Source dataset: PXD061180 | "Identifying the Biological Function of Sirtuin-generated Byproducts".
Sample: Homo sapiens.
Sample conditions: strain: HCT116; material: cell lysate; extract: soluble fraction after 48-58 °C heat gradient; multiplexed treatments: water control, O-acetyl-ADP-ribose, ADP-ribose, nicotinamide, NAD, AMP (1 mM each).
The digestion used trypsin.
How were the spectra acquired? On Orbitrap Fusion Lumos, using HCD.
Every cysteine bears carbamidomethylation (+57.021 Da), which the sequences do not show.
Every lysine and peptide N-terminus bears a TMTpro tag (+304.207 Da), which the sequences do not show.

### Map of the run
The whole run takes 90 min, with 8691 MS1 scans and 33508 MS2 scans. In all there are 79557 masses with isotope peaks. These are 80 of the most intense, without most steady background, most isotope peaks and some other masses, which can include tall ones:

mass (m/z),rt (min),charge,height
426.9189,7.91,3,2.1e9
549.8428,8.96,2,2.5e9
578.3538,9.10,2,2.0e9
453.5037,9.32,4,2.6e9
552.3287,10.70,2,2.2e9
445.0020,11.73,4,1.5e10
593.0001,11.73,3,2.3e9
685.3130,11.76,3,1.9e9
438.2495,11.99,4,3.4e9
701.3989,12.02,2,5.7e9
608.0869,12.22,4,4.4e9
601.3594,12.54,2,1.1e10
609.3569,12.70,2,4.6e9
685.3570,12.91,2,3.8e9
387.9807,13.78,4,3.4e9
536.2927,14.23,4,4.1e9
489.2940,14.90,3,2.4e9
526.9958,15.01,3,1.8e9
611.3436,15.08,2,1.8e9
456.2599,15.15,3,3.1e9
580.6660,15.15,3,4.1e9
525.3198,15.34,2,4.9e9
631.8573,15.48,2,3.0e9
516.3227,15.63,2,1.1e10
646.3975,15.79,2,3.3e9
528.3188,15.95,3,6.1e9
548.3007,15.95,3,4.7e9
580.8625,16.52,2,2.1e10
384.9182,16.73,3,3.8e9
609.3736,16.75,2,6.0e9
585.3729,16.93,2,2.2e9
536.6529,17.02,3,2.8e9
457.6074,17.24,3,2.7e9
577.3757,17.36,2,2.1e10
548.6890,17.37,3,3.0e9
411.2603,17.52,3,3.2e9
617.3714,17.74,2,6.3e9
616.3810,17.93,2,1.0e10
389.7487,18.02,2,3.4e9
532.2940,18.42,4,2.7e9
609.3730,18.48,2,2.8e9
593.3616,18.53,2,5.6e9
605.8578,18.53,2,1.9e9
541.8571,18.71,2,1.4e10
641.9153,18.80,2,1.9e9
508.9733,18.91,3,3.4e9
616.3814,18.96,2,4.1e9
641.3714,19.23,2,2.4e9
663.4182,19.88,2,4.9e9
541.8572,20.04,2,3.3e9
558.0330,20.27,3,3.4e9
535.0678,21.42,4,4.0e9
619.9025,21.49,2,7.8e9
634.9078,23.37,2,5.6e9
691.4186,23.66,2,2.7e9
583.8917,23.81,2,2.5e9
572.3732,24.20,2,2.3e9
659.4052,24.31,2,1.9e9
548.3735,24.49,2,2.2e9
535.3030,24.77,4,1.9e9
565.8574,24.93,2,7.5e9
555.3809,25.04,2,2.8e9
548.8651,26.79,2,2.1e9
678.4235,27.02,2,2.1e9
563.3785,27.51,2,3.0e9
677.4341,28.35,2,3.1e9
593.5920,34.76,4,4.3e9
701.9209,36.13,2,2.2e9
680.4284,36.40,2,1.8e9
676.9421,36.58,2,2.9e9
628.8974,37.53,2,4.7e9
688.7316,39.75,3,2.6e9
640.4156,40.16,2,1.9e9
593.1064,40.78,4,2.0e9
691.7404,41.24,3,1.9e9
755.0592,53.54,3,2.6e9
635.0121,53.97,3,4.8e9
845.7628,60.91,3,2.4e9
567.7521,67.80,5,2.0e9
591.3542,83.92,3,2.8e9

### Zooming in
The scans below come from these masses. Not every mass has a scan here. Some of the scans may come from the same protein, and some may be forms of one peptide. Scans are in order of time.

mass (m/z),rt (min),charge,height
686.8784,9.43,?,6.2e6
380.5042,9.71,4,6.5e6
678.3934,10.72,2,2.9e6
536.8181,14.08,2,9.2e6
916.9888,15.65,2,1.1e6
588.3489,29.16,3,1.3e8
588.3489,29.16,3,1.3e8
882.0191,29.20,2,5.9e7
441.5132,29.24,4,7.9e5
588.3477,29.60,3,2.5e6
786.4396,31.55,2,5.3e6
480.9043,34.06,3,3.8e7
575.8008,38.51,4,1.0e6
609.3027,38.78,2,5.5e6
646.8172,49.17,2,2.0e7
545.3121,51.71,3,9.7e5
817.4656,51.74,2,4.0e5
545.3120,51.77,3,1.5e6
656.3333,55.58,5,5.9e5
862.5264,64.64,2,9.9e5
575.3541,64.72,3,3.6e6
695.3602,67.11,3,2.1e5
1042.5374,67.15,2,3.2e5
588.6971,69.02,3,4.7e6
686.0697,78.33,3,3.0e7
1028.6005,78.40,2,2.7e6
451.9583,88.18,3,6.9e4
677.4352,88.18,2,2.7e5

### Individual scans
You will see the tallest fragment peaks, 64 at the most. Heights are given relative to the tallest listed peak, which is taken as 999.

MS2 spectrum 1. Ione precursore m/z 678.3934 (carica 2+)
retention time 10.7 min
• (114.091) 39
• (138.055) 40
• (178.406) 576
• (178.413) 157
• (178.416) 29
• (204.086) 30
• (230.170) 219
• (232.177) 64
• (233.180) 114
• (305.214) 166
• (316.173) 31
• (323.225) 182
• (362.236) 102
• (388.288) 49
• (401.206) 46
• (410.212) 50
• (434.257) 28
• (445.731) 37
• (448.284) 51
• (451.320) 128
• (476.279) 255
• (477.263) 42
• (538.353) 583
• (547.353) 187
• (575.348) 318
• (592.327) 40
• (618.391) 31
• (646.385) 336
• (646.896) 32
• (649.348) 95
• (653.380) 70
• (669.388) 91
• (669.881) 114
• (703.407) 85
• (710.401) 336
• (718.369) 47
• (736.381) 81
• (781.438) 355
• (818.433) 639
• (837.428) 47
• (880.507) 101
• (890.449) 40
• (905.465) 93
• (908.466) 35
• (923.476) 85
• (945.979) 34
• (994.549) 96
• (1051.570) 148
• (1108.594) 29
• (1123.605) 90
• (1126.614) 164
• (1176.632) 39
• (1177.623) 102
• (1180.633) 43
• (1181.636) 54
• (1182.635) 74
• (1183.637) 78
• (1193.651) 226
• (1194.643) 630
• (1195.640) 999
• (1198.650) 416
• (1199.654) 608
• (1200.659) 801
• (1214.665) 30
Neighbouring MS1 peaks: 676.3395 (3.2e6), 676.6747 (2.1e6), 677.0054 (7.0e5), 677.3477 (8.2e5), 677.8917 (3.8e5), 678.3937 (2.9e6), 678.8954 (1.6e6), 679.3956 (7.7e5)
Top candidate: GNVAGDSK
Estimated confidence: 99%
Peak annotations: 305.214 cleaved tag, 362.236 b1, 448.284 a2, 451.320 y1, 476.279 b2, 538.353 y2, 547.353 a3, 575.348 b3, 618.391 a4, 646.385 b4, 653.380 y3, 669.388 precursor-H2O++, 669.881 precursor-NH3++, 703.407 b5, 710.401 y4, 781.438 y5, 818.433 b6, 880.507 y6, 905.465 b7, 994.549 y7

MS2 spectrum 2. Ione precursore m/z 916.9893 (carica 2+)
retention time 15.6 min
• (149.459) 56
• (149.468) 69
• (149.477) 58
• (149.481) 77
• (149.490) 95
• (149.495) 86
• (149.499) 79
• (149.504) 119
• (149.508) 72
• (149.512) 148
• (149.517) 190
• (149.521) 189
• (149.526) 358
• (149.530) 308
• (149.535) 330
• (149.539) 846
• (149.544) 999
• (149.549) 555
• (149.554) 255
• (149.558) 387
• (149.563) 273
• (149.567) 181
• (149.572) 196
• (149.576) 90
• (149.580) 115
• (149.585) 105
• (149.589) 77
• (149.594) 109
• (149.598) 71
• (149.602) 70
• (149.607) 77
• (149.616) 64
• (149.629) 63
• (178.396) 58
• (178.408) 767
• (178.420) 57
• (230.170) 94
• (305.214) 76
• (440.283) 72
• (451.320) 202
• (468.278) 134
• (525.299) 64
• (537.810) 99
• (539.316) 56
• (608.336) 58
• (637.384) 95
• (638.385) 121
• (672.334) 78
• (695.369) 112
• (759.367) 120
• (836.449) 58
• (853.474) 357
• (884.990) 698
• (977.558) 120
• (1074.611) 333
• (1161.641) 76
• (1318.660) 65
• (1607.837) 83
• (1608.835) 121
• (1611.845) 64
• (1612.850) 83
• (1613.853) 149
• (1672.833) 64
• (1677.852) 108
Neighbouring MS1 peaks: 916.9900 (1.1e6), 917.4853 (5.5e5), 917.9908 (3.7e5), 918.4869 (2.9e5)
Top candidate: YGM(+15.99)SPPGSVADK
Estimated confidence: 90%
Peak annotations: 305.214 cleaved tag, 440.283 a1, 451.320 y1, 468.278 b1, 525.299 b2, 537.810 y8++, 608.336 b3-CH4SO, 637.384 y3, 672.334 b3, 695.369 b4-CH4SO, 759.367 b4, 884.990 precursor-CH4SO++, 977.558 y7, 1074.611 y8, 1161.641 y9, 1318.660 b11-CH4SO

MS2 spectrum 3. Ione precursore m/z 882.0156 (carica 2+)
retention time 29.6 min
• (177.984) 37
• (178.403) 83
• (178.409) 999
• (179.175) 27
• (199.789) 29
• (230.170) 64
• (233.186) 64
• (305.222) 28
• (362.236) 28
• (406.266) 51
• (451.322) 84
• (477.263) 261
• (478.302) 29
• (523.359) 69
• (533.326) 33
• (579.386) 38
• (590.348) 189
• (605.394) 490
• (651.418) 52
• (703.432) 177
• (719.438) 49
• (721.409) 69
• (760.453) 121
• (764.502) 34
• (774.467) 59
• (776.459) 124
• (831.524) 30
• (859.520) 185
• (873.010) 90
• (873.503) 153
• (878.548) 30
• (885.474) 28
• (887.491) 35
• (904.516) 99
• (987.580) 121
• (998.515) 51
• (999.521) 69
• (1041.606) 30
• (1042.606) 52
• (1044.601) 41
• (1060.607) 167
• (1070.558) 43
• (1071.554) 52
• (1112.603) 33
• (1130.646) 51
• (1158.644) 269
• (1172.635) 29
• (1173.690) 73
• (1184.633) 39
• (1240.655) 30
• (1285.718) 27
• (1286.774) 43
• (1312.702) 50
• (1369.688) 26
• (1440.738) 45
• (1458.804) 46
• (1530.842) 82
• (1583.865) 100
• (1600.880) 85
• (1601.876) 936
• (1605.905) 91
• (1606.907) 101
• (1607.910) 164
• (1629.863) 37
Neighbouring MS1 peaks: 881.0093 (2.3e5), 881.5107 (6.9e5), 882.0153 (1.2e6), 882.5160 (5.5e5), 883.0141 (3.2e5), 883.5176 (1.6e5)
Top candidate: GDIIGVQGNPGK
Estimated confidence: 99%
Peak annotations: 362.236 b1, 451.322 y1, 477.263 b2, 590.348 b3, 605.394 y3, 703.432 b4, 719.438 y4, 760.453 b5, 776.459 y5, 831.524 a6, 859.520 b6, 873.010 precursor-H2O++, 873.503 precursor-NH3++, 887.491 y6-NH3, 904.516 y6, 987.580 b7, 1044.601 b8, 1060.607 y8, 1130.646 a9, 1158.644 b9, 1173.690 y9, 1286.774 y10

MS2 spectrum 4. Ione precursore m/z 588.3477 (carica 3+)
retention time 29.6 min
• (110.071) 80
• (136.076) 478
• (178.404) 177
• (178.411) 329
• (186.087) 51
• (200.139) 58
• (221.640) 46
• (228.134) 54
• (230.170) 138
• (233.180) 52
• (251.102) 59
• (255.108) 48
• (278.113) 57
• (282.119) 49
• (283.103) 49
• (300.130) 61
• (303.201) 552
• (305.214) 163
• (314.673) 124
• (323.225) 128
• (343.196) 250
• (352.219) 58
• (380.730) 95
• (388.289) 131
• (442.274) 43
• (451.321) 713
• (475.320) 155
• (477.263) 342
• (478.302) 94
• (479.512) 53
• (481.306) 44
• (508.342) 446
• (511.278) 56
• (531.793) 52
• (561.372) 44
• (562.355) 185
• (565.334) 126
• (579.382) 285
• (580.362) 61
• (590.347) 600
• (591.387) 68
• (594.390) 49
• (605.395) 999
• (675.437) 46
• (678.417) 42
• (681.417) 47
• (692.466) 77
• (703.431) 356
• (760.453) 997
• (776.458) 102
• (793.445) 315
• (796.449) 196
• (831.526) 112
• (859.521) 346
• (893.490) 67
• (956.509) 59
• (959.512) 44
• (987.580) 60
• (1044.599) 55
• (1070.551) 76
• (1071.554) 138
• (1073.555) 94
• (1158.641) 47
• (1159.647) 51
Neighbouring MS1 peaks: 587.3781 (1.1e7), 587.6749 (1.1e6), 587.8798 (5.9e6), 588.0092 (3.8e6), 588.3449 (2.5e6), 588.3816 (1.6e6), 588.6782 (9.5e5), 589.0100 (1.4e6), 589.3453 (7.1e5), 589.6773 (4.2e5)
Same neutral mass as scan 3, in a different charge state and at about the same time. The peaks in common include scan 3's b5, b6, b7, b8, b9, y1, y3 and y5.
Top candidate: GDIIGVQGNPGK
Estimated confidence: 99%
Peak annotations: 186.087 internal QG, 200.139 internal VQ-CO, 228.134 internal VQ, 300.130 internal QGN, 303.201 y3++, 305.214 cleaved tag, 451.321 y1, 477.263 b2, 508.342 y2, 562.355 a3, 590.347 b3, 605.395 y3, 675.437 a4, 703.431 b4, 760.453 b5, 776.458 y5, 831.526 a6, 859.521 b6, 987.580 b7, 1044.599 b8, 1158.641 b9, 1159.647 b9 M+1

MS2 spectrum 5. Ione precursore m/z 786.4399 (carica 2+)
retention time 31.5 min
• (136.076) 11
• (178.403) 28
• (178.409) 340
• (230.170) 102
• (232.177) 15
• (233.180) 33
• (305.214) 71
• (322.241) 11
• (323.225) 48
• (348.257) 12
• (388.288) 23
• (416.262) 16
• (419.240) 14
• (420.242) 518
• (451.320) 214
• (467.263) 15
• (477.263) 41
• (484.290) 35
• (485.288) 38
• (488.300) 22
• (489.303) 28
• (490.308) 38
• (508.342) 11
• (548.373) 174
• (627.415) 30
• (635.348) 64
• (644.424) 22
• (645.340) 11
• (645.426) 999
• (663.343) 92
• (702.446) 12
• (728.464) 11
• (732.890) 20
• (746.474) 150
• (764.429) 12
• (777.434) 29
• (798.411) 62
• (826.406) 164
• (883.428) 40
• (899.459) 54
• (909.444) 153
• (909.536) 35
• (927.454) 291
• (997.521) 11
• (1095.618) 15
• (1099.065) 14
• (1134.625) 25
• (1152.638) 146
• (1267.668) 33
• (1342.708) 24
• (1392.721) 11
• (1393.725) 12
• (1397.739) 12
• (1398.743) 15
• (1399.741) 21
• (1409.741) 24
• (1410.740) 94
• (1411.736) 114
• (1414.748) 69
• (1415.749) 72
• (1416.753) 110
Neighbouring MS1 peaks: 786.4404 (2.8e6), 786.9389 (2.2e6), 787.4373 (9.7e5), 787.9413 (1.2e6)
Top candidate: N(+0.98)GWYTPPK
Estimated confidence: 99%
Peak annotations: 136.076 imm Y, 305.214 cleaved tag, 420.242 b1, 451.320 y1, 477.263 b2, 548.373 y2, 627.415 y3-H2O, 635.348 a3, 645.426 y3, 663.343 b3, 728.464 y4-H2O, 746.474 y4, 777.434 precursor-H2O++, 798.411 a4, 826.406 b4, 899.459 a5, 909.444 b5-H2O, 909.536 y5, 927.454 b5, 1095.618 y6, 1134.625 y7-H2O, 1152.638 y7

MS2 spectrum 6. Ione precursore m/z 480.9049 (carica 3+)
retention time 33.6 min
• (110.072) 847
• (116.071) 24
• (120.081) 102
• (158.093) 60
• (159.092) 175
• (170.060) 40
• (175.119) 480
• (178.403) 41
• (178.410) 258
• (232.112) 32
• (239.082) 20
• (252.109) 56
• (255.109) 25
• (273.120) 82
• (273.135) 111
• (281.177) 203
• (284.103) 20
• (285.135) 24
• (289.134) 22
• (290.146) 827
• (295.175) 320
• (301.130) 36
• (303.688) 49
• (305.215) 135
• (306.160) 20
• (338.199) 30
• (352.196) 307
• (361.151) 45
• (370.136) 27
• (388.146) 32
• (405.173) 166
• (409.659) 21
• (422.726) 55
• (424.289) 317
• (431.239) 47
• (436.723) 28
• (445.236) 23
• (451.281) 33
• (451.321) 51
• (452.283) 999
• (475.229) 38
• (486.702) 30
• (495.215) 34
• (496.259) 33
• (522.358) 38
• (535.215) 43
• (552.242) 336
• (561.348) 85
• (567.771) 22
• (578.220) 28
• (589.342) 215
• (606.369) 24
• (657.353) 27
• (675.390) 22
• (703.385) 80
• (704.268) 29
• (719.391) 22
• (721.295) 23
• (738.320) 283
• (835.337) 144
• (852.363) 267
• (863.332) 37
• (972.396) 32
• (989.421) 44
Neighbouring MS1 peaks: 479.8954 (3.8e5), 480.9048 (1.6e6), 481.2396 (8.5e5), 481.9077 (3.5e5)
Top candidate: FHNWFDDR
Estimated confidence: 99%
Peak annotations: 110.072 imm H, 120.081 imm F, 158.093 y1-NH3, 159.092 imm W, 175.119 y1, 252.109 internal HN, 273.120 y2-NH3, 273.135 internal NW-CO, 290.146 y2, 295.175 b2++, 301.130 internal NW, 305.215 cleaved tag, 352.196 b3++, 361.151 y5-NH3++, 388.146 y3-NH3, 405.173 y3, 424.289 a1, 436.723 b4-NH3++, 445.236 b4++, 452.283 b1, 475.229 precursor-NH3+++, 486.702 y7-NH3++, 495.215 y7++, 535.215 y4-NH3, 552.242 y4, 561.348 a2, 567.771 b6-NH3++, 589.342 b2, 675.390 a3, 703.385 b3, 721.295 y5-NH3, 738.320 y5, 835.337 y6-NH3, 852.363 y6, 972.396 y7-NH3, 989.421 y7

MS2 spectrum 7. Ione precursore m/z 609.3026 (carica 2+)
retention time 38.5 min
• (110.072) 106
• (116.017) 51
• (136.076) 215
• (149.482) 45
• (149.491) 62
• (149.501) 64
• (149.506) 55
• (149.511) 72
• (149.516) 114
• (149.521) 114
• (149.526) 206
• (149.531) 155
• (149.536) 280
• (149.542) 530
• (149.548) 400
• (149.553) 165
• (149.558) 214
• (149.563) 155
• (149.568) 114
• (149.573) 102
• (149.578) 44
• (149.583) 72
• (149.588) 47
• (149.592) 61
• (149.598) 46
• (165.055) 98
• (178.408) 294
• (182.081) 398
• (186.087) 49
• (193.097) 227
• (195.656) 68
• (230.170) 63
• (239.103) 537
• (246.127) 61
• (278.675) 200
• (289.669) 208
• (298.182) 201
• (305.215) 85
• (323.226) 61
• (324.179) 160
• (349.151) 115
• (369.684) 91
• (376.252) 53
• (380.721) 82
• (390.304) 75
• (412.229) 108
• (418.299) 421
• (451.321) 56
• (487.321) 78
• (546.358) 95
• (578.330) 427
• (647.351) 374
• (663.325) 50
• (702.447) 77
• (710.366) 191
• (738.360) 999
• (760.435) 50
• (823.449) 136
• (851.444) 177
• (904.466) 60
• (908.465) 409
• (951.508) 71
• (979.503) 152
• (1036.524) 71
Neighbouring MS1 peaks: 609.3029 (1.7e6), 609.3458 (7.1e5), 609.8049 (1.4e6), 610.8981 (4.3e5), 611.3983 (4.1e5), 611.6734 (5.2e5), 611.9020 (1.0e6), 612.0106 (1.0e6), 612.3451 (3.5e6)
Top candidate: ICCIGAGY
Estimated confidence: 99%
Peak annotations: 136.076 imm Y, 182.081 y1, 186.087 internal GAG, 239.103 y2, 305.215 cleaved tag, 349.151 y4-H2O, 390.304 a1, 418.299 b1, 578.330 b2, 710.366 a3, 738.360 b3, 823.449 a4, 851.444 b4, 908.465 b5, 951.508 a6, 979.503 b6, 1036.524 b7

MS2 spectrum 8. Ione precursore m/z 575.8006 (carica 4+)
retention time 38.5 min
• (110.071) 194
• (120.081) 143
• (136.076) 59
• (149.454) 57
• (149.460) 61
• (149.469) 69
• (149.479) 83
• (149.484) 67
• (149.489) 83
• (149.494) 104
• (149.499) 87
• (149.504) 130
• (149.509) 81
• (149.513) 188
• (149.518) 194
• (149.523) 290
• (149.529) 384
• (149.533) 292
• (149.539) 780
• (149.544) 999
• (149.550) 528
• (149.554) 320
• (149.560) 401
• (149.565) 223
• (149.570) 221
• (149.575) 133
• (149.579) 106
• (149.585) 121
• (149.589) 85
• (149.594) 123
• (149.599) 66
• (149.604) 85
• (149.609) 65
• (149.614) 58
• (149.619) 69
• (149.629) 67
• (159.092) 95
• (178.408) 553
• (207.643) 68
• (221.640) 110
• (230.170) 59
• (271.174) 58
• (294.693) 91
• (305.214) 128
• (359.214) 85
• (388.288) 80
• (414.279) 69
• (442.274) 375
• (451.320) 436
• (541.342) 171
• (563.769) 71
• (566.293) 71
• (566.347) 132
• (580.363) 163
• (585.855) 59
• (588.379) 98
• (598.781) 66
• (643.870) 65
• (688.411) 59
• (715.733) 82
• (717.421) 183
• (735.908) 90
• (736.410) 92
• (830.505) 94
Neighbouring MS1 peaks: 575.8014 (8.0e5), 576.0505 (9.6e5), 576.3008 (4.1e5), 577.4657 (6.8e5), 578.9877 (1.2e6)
Top candidate: HVFCYDCAILHEK
Estimated confidence: 99%
Peak annotations: 110.071 imm H, 120.081 imm F, 136.076 imm Y, 221.640 b1++, 271.174 b2++, 305.214 cleaved tag, 359.214 y3++, 414.279 a1, 442.274 b1, 451.320 y1, 541.342 b2, 563.769 b6++, 580.363 y2, 688.411 b3, 717.421 y3, 830.505 y4

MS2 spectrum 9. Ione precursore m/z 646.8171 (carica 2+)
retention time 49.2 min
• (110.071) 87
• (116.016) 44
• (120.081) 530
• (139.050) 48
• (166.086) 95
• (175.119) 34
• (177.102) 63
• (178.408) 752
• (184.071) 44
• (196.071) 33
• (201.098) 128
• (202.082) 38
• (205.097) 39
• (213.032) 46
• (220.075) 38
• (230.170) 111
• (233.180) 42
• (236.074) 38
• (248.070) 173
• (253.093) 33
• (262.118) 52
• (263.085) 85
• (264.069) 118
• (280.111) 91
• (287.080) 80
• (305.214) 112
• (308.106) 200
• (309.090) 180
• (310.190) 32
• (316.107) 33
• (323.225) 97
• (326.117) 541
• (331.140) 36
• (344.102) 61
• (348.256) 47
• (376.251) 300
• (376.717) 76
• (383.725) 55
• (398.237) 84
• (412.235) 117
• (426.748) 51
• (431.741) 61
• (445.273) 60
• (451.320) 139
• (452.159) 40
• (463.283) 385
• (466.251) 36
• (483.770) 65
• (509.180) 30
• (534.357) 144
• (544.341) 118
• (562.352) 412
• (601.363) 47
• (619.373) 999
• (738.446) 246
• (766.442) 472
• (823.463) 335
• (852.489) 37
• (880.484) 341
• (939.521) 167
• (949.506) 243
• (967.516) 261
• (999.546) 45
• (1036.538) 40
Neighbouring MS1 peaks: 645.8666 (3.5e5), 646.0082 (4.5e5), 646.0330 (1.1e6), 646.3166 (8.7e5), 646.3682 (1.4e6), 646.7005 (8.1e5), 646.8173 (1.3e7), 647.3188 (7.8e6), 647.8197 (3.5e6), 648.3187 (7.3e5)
Top candidate: ASVGFGGSCF
Estimated confidence: 99%
Peak annotations: 120.081 imm F, 166.086 y1, 177.102 internal GF-CO, 184.071 internal GGS-H2O, 202.082 internal GGS, 205.097 internal GF, 220.075 internal SC-CO, 248.070 internal SC, 262.118 internal GFG, 305.214 cleaved tag, 308.106 y2-H2O, 326.117 y2, 348.256 a1, 376.251 b1, 445.273 b2-H2O, 452.159 y4-H2O, 463.283 b2, 509.180 y5-H2O, 534.357 a3, 544.341 b3-H2O, 562.352 b3, 601.363 b4-H2O, 619.373 b4, 738.446 a5, 766.442 b5, 823.463 b6, 852.489 a7, 880.484 b7, 939.521 a8, 949.506 b8-H2O, 967.516 b8

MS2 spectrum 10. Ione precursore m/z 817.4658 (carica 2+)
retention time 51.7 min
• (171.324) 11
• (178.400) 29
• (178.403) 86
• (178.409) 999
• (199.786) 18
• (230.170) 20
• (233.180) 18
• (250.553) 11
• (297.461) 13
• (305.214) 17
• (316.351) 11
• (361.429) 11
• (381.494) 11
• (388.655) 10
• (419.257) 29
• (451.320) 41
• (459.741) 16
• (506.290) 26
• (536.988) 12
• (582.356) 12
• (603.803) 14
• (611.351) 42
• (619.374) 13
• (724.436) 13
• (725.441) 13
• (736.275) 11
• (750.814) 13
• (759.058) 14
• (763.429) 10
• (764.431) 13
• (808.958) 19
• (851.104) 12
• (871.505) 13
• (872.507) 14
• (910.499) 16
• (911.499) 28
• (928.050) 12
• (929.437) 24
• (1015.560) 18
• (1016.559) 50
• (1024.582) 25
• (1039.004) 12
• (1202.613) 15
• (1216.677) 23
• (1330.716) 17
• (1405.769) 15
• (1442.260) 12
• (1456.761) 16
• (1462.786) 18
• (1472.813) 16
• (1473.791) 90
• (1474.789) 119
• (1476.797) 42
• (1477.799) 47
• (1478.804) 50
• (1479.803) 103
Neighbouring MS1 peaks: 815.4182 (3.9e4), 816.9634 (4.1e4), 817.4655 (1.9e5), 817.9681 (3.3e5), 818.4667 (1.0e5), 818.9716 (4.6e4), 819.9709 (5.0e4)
Top candidate: NSLGSFICK
Estimated confidence: 90%
Peak annotations: 305.214 cleaved tag, 419.257 b1, 451.320 y1, 506.290 b2, 611.351 y2, 619.374 b3, 724.436 y3, 763.429 b5, 808.958 precursor-NH3++, 871.505 y4, 872.507 y4 M+1, 910.499 b6, 1015.560 y6

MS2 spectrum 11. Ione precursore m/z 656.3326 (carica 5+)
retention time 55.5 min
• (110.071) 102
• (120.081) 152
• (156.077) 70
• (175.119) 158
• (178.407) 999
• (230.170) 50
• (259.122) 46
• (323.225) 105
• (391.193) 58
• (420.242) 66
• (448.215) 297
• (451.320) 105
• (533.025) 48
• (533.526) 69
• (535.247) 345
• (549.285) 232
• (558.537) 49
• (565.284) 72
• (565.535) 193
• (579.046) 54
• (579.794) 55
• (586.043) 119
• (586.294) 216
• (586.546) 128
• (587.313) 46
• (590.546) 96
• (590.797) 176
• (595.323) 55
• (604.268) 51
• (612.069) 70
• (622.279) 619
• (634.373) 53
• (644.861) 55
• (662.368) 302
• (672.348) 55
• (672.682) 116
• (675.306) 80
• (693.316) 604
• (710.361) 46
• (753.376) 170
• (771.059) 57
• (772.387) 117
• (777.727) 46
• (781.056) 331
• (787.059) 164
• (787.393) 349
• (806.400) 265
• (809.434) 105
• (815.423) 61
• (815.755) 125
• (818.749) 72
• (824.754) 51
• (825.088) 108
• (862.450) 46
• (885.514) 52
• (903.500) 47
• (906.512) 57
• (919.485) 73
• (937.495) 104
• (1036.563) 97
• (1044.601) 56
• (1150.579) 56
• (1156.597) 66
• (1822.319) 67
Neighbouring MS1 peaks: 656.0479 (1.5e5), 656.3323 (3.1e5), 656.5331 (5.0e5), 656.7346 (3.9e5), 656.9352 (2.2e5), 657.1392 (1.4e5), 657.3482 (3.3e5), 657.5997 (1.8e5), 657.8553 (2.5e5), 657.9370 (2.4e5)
Top candidate: no reliable match

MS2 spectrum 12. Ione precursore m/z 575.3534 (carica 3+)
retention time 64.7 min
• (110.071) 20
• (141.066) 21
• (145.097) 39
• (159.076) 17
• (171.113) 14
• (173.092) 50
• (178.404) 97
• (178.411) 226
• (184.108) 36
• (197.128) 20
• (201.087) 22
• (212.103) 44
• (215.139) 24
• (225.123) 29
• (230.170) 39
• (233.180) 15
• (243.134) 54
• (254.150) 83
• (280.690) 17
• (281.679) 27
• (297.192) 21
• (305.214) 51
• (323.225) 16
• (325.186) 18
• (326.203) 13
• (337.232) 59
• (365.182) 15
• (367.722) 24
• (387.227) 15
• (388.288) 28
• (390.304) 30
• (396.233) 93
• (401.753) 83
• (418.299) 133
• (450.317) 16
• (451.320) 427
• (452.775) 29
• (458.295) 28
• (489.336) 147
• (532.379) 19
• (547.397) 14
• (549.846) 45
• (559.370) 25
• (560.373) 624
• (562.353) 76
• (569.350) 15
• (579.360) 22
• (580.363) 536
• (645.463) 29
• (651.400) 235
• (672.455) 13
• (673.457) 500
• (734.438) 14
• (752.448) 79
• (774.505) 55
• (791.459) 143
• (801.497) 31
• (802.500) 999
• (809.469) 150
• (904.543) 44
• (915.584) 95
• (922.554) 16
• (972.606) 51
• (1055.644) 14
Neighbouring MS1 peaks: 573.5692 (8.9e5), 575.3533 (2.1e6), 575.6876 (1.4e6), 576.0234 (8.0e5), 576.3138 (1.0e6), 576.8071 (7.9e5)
Top candidate: IAALELGTAEK
Estimated confidence: 99%
Peak annotations: 141.066 internal GT-H2O, 145.097 internal TA-CO, 159.076 internal GT, 171.113 internal LG, 173.092 internal TA, 201.087 internal AE, 215.139 internal LE-CO, 225.123 internal LE-H2O, 243.134 internal LE, 281.679 y2-H2O++, 305.214 cleaved tag, 326.203 y3++, 367.722 y4-H2O++, 390.304 a1, 396.233 y5-H2O++, 418.299 b1, 451.320 y1, 452.775 y6-H2O++, 489.336 b2, 532.379 a3, 560.373 b3, 562.353 y2-H2O, 569.350 precursor-H2O+++, 580.363 y2, 645.463 a4, 651.400 y3, 673.457 b4, 734.438 y4-H2O, 752.448 y4, 774.505 a5, 791.459 y5-H2O, 802.500 b5, 809.469 y5, 904.543 y6-H2O, 915.584 b6, 922.554 y6, 972.606 b7, 1055.644 b8-H2O

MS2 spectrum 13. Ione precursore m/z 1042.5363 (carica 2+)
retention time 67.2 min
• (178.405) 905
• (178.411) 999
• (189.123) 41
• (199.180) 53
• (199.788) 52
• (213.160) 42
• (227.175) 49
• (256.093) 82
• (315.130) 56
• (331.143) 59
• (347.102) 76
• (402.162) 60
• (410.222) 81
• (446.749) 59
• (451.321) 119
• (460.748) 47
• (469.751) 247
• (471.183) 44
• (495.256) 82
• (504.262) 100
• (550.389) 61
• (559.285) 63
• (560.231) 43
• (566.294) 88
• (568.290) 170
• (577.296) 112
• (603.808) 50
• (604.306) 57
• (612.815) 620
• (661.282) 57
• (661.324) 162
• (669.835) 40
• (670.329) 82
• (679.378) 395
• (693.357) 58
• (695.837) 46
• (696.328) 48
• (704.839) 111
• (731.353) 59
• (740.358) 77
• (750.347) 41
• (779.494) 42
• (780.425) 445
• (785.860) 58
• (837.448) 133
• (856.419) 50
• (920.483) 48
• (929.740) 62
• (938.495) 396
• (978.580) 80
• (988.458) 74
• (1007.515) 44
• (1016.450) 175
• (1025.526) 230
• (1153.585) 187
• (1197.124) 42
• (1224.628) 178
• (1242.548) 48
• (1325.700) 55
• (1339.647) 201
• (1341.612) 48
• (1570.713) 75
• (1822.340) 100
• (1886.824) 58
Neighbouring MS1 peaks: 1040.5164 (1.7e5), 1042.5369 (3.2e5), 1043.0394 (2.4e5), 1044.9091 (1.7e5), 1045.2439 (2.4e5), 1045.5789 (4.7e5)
Top candidate: NM(+15.99)ITGTSQADCAVLIVA
Estimated confidence: 99%
Peak annotations: 189.123 y2, 315.130 internal QAD, 331.143 internal CAV, 347.102 internal ADC, 402.162 internal SQAD, 566.294 b2, 679.378 b3, 780.425 b4, 837.448 b5, 920.483 b6-H2O, 938.495 b6, 1007.515 b7-H2O, 1025.526 b7, 1153.585 b8, 1224.628 b9, 1339.647 b10, 1570.713 b12

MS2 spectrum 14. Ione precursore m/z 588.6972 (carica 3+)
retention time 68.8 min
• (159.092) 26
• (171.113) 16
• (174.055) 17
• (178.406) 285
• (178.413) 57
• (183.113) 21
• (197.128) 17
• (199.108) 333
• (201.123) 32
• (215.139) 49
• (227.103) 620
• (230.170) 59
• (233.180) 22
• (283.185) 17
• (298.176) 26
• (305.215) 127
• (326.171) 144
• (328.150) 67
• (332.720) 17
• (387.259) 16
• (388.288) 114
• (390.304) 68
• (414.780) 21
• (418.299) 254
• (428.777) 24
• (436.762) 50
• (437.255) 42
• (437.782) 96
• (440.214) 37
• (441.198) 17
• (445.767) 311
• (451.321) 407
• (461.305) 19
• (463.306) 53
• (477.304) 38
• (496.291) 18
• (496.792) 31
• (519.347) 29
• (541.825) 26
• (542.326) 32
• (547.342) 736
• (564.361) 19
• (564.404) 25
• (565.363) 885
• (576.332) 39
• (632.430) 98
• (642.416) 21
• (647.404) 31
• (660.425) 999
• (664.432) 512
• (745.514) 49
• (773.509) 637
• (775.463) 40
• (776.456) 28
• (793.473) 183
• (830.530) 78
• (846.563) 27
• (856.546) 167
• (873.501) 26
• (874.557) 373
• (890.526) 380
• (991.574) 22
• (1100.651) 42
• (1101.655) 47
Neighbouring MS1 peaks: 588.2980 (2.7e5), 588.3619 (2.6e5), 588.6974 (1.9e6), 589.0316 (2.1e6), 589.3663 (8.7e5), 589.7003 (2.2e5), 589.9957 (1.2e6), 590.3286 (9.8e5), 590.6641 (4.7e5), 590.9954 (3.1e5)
Top candidate: IEILTPEVNK
Estimated confidence: 99%
Peak annotations: 171.113 internal TP-CO, 197.128 internal LT-H2O, 199.108 internal TP, 215.139 internal LT, 227.103 internal PE, 283.185 y2++, 305.215 cleaved tag, 326.171 internal PEV, 328.150 internal TPE, 332.720 y3++, 390.304 a1, 418.299 b1, 436.762 y5-H2O++, 437.255 y5-NH3++, 440.214 internal PEVN, 445.767 y5++, 451.321 y1, 496.291 y6++, 519.347 a2, 547.342 b2, 565.363 y2, 632.430 a3, 642.416 b3-H2O, 647.404 y3-NH3, 660.425 b3, 664.432 y3, 745.514 a4, 773.509 b4, 775.463 y4-H2O, 793.473 y4, 846.563 a5, 856.546 b5-H2O, 873.501 y5-NH3, 874.557 b5, 890.526 y5, 991.574 y6, 1100.651 b7, 1101.655 b7 M+1

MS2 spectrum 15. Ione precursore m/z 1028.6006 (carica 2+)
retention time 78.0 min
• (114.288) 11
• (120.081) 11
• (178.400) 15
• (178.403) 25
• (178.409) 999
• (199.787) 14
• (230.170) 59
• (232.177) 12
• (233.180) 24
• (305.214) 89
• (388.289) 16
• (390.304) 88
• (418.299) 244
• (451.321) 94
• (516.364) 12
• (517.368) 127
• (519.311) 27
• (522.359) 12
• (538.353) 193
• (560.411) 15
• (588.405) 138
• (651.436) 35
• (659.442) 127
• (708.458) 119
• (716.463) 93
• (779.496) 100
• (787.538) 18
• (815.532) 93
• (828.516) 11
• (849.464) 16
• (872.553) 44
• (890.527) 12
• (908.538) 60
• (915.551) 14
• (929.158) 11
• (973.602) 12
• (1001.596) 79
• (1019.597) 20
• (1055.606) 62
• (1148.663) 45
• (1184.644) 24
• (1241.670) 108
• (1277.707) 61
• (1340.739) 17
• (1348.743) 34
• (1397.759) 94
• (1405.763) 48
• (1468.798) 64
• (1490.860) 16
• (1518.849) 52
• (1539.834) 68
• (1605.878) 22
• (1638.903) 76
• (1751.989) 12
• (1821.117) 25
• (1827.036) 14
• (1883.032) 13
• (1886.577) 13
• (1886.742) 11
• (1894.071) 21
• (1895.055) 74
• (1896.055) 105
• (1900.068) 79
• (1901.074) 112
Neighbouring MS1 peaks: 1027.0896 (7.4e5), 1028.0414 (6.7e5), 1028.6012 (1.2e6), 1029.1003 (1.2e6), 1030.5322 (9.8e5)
Top candidate: IVAAGVGEFEAGISK
Estimated confidence: 99%
Peak annotations: 120.081 imm F, 305.214 cleaved tag, 390.304 a1, 418.299 b1, 451.321 y1, 517.368 b2, 538.353 y2, 560.411 a3, 588.405 b3, 651.436 y3, 659.442 b4, 708.458 y4, 716.463 b5, 779.496 y5, 787.538 a6, 815.532 b6, 872.553 b7, 890.527 y6-H2O, 908.538 y6, 973.602 a8, 1001.596 b8, 1019.597 precursor-H2O++, 1055.606 y7, 1148.663 b9, 1184.644 y8, 1241.670 y9, 1277.707 b10, 1340.739 y10, 1348.743 b11, 1397.759 y11, 1405.763 b12, 1468.798 y12, 1490.860 a13, 1518.849 b13, 1539.834 y13, 1605.878 b14, 1638.903 y14

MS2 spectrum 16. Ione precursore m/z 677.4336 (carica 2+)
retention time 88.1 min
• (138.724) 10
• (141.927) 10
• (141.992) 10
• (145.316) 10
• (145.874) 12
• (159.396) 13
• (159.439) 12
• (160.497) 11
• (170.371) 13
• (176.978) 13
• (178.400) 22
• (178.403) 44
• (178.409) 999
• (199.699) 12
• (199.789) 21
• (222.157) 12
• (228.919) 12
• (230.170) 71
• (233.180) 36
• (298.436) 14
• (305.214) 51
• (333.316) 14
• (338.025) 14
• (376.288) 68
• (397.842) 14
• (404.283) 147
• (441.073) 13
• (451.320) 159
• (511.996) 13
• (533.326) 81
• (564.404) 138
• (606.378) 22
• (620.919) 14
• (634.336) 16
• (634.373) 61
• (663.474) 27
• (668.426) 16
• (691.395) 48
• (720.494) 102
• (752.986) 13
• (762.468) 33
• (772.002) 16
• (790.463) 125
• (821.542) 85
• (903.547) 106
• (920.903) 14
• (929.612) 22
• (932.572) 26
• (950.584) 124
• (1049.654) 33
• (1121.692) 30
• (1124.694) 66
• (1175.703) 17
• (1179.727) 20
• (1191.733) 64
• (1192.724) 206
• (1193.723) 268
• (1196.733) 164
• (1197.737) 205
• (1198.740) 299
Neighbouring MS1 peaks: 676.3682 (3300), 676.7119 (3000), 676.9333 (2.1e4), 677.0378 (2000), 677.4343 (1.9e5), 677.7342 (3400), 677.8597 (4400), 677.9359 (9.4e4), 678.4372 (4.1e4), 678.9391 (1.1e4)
Top candidate: VETGVLK
Estimated confidence: 99%
Peak annotations: 305.214 cleaved tag, 376.288 a1, 404.283 b1, 451.320 y1, 533.326 b2, 564.404 y2, 606.378 a3, 634.373 b3, 663.474 y3, 668.426 precursor-H2O++, 691.395 b4, 720.494 y4, 762.468 a5, 790.463 b5, 821.542 y5, 903.547 b6, 932.572 y6-H2O, 950.584 y6

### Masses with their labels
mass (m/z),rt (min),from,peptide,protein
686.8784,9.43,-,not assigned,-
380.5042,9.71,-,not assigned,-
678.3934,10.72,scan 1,GNVAGDSK,EEF1A1 (or a close relative)
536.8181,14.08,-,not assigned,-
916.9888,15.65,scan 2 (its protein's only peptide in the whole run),YGM(+15.99)SPPGSVADK,MRPL24 (rests on one peptide)
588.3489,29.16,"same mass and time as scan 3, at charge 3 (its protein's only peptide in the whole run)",GDIIGVQGNPGK,KARS1 (rests on one peptide)
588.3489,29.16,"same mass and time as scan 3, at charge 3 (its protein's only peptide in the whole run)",GDIIGVQGNPGK,KARS1 (rests on one peptide)
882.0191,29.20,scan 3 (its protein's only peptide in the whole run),GDIIGVQGNPGK,KARS1 (rests on one peptide)
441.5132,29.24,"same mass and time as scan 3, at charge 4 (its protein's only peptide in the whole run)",GDIIGVQGNPGK,KARS1 (rests on one peptide)
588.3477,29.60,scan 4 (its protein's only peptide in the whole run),GDIIGVQGNPGK,KARS1 (rests on one peptide)
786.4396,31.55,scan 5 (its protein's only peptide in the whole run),N(+0.98)GWYTPPK,UBE2Q1 (or a close relative) (rests on one peptide)
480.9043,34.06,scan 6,FHNWFDDR,STT3A
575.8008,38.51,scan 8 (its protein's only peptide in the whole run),HVFCYDCAILHEK,CBLL1 (rests on one peptide)
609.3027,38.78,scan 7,ICCIGAGY,UGDH
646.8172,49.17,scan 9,ASVGFGGSCF,UGDH
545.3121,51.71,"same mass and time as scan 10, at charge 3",NSLGSFICK,MED8
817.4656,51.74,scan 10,NSLGSFICK,MED8
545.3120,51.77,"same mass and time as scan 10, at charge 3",NSLGSFICK,MED8
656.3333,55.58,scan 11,not assigned,-
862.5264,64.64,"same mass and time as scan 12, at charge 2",IAALELGTAEK,RAP1GDS1
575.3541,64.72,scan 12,IAALELGTAEK,RAP1GDS1
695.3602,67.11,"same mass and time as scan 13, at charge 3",NM(+15.99)ITGTSQADCAVLIVA,EEF1A1 (or a close relative)
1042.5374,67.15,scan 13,NM(+15.99)ITGTSQADCAVLIVA,EEF1A1 (or a close relative)
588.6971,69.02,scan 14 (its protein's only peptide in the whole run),IEILTPEVNK,PRPF18 (rests on one peptide)
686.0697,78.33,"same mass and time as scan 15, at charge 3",IVAAGVGEFEAGISK,EEF1A1 (or a close relative)
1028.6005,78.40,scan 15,IVAAGVGEFEAGISK,EEF1A1 (or a close relative)
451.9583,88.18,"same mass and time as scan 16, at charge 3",VETGVLK,EEF1A1 (or a close relative)
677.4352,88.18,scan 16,VETGVLK,EEF1A1 (or a close relative)

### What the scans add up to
- Scans 1, 13, 15 and 16: 4 peptides of Elongation factor 1-alpha 1 (EEF1A1, P68104). These scans cover residues 101-129, 267-273 and 323-330 of its 462 residues. Each could also come from a close relative.
- Scans 7 and 9: 2 peptides of UDP-glucose 6-dehydrogenase (UGDH, O60701). These scans cover residues 7-14 and 268-277 of its 494 residues.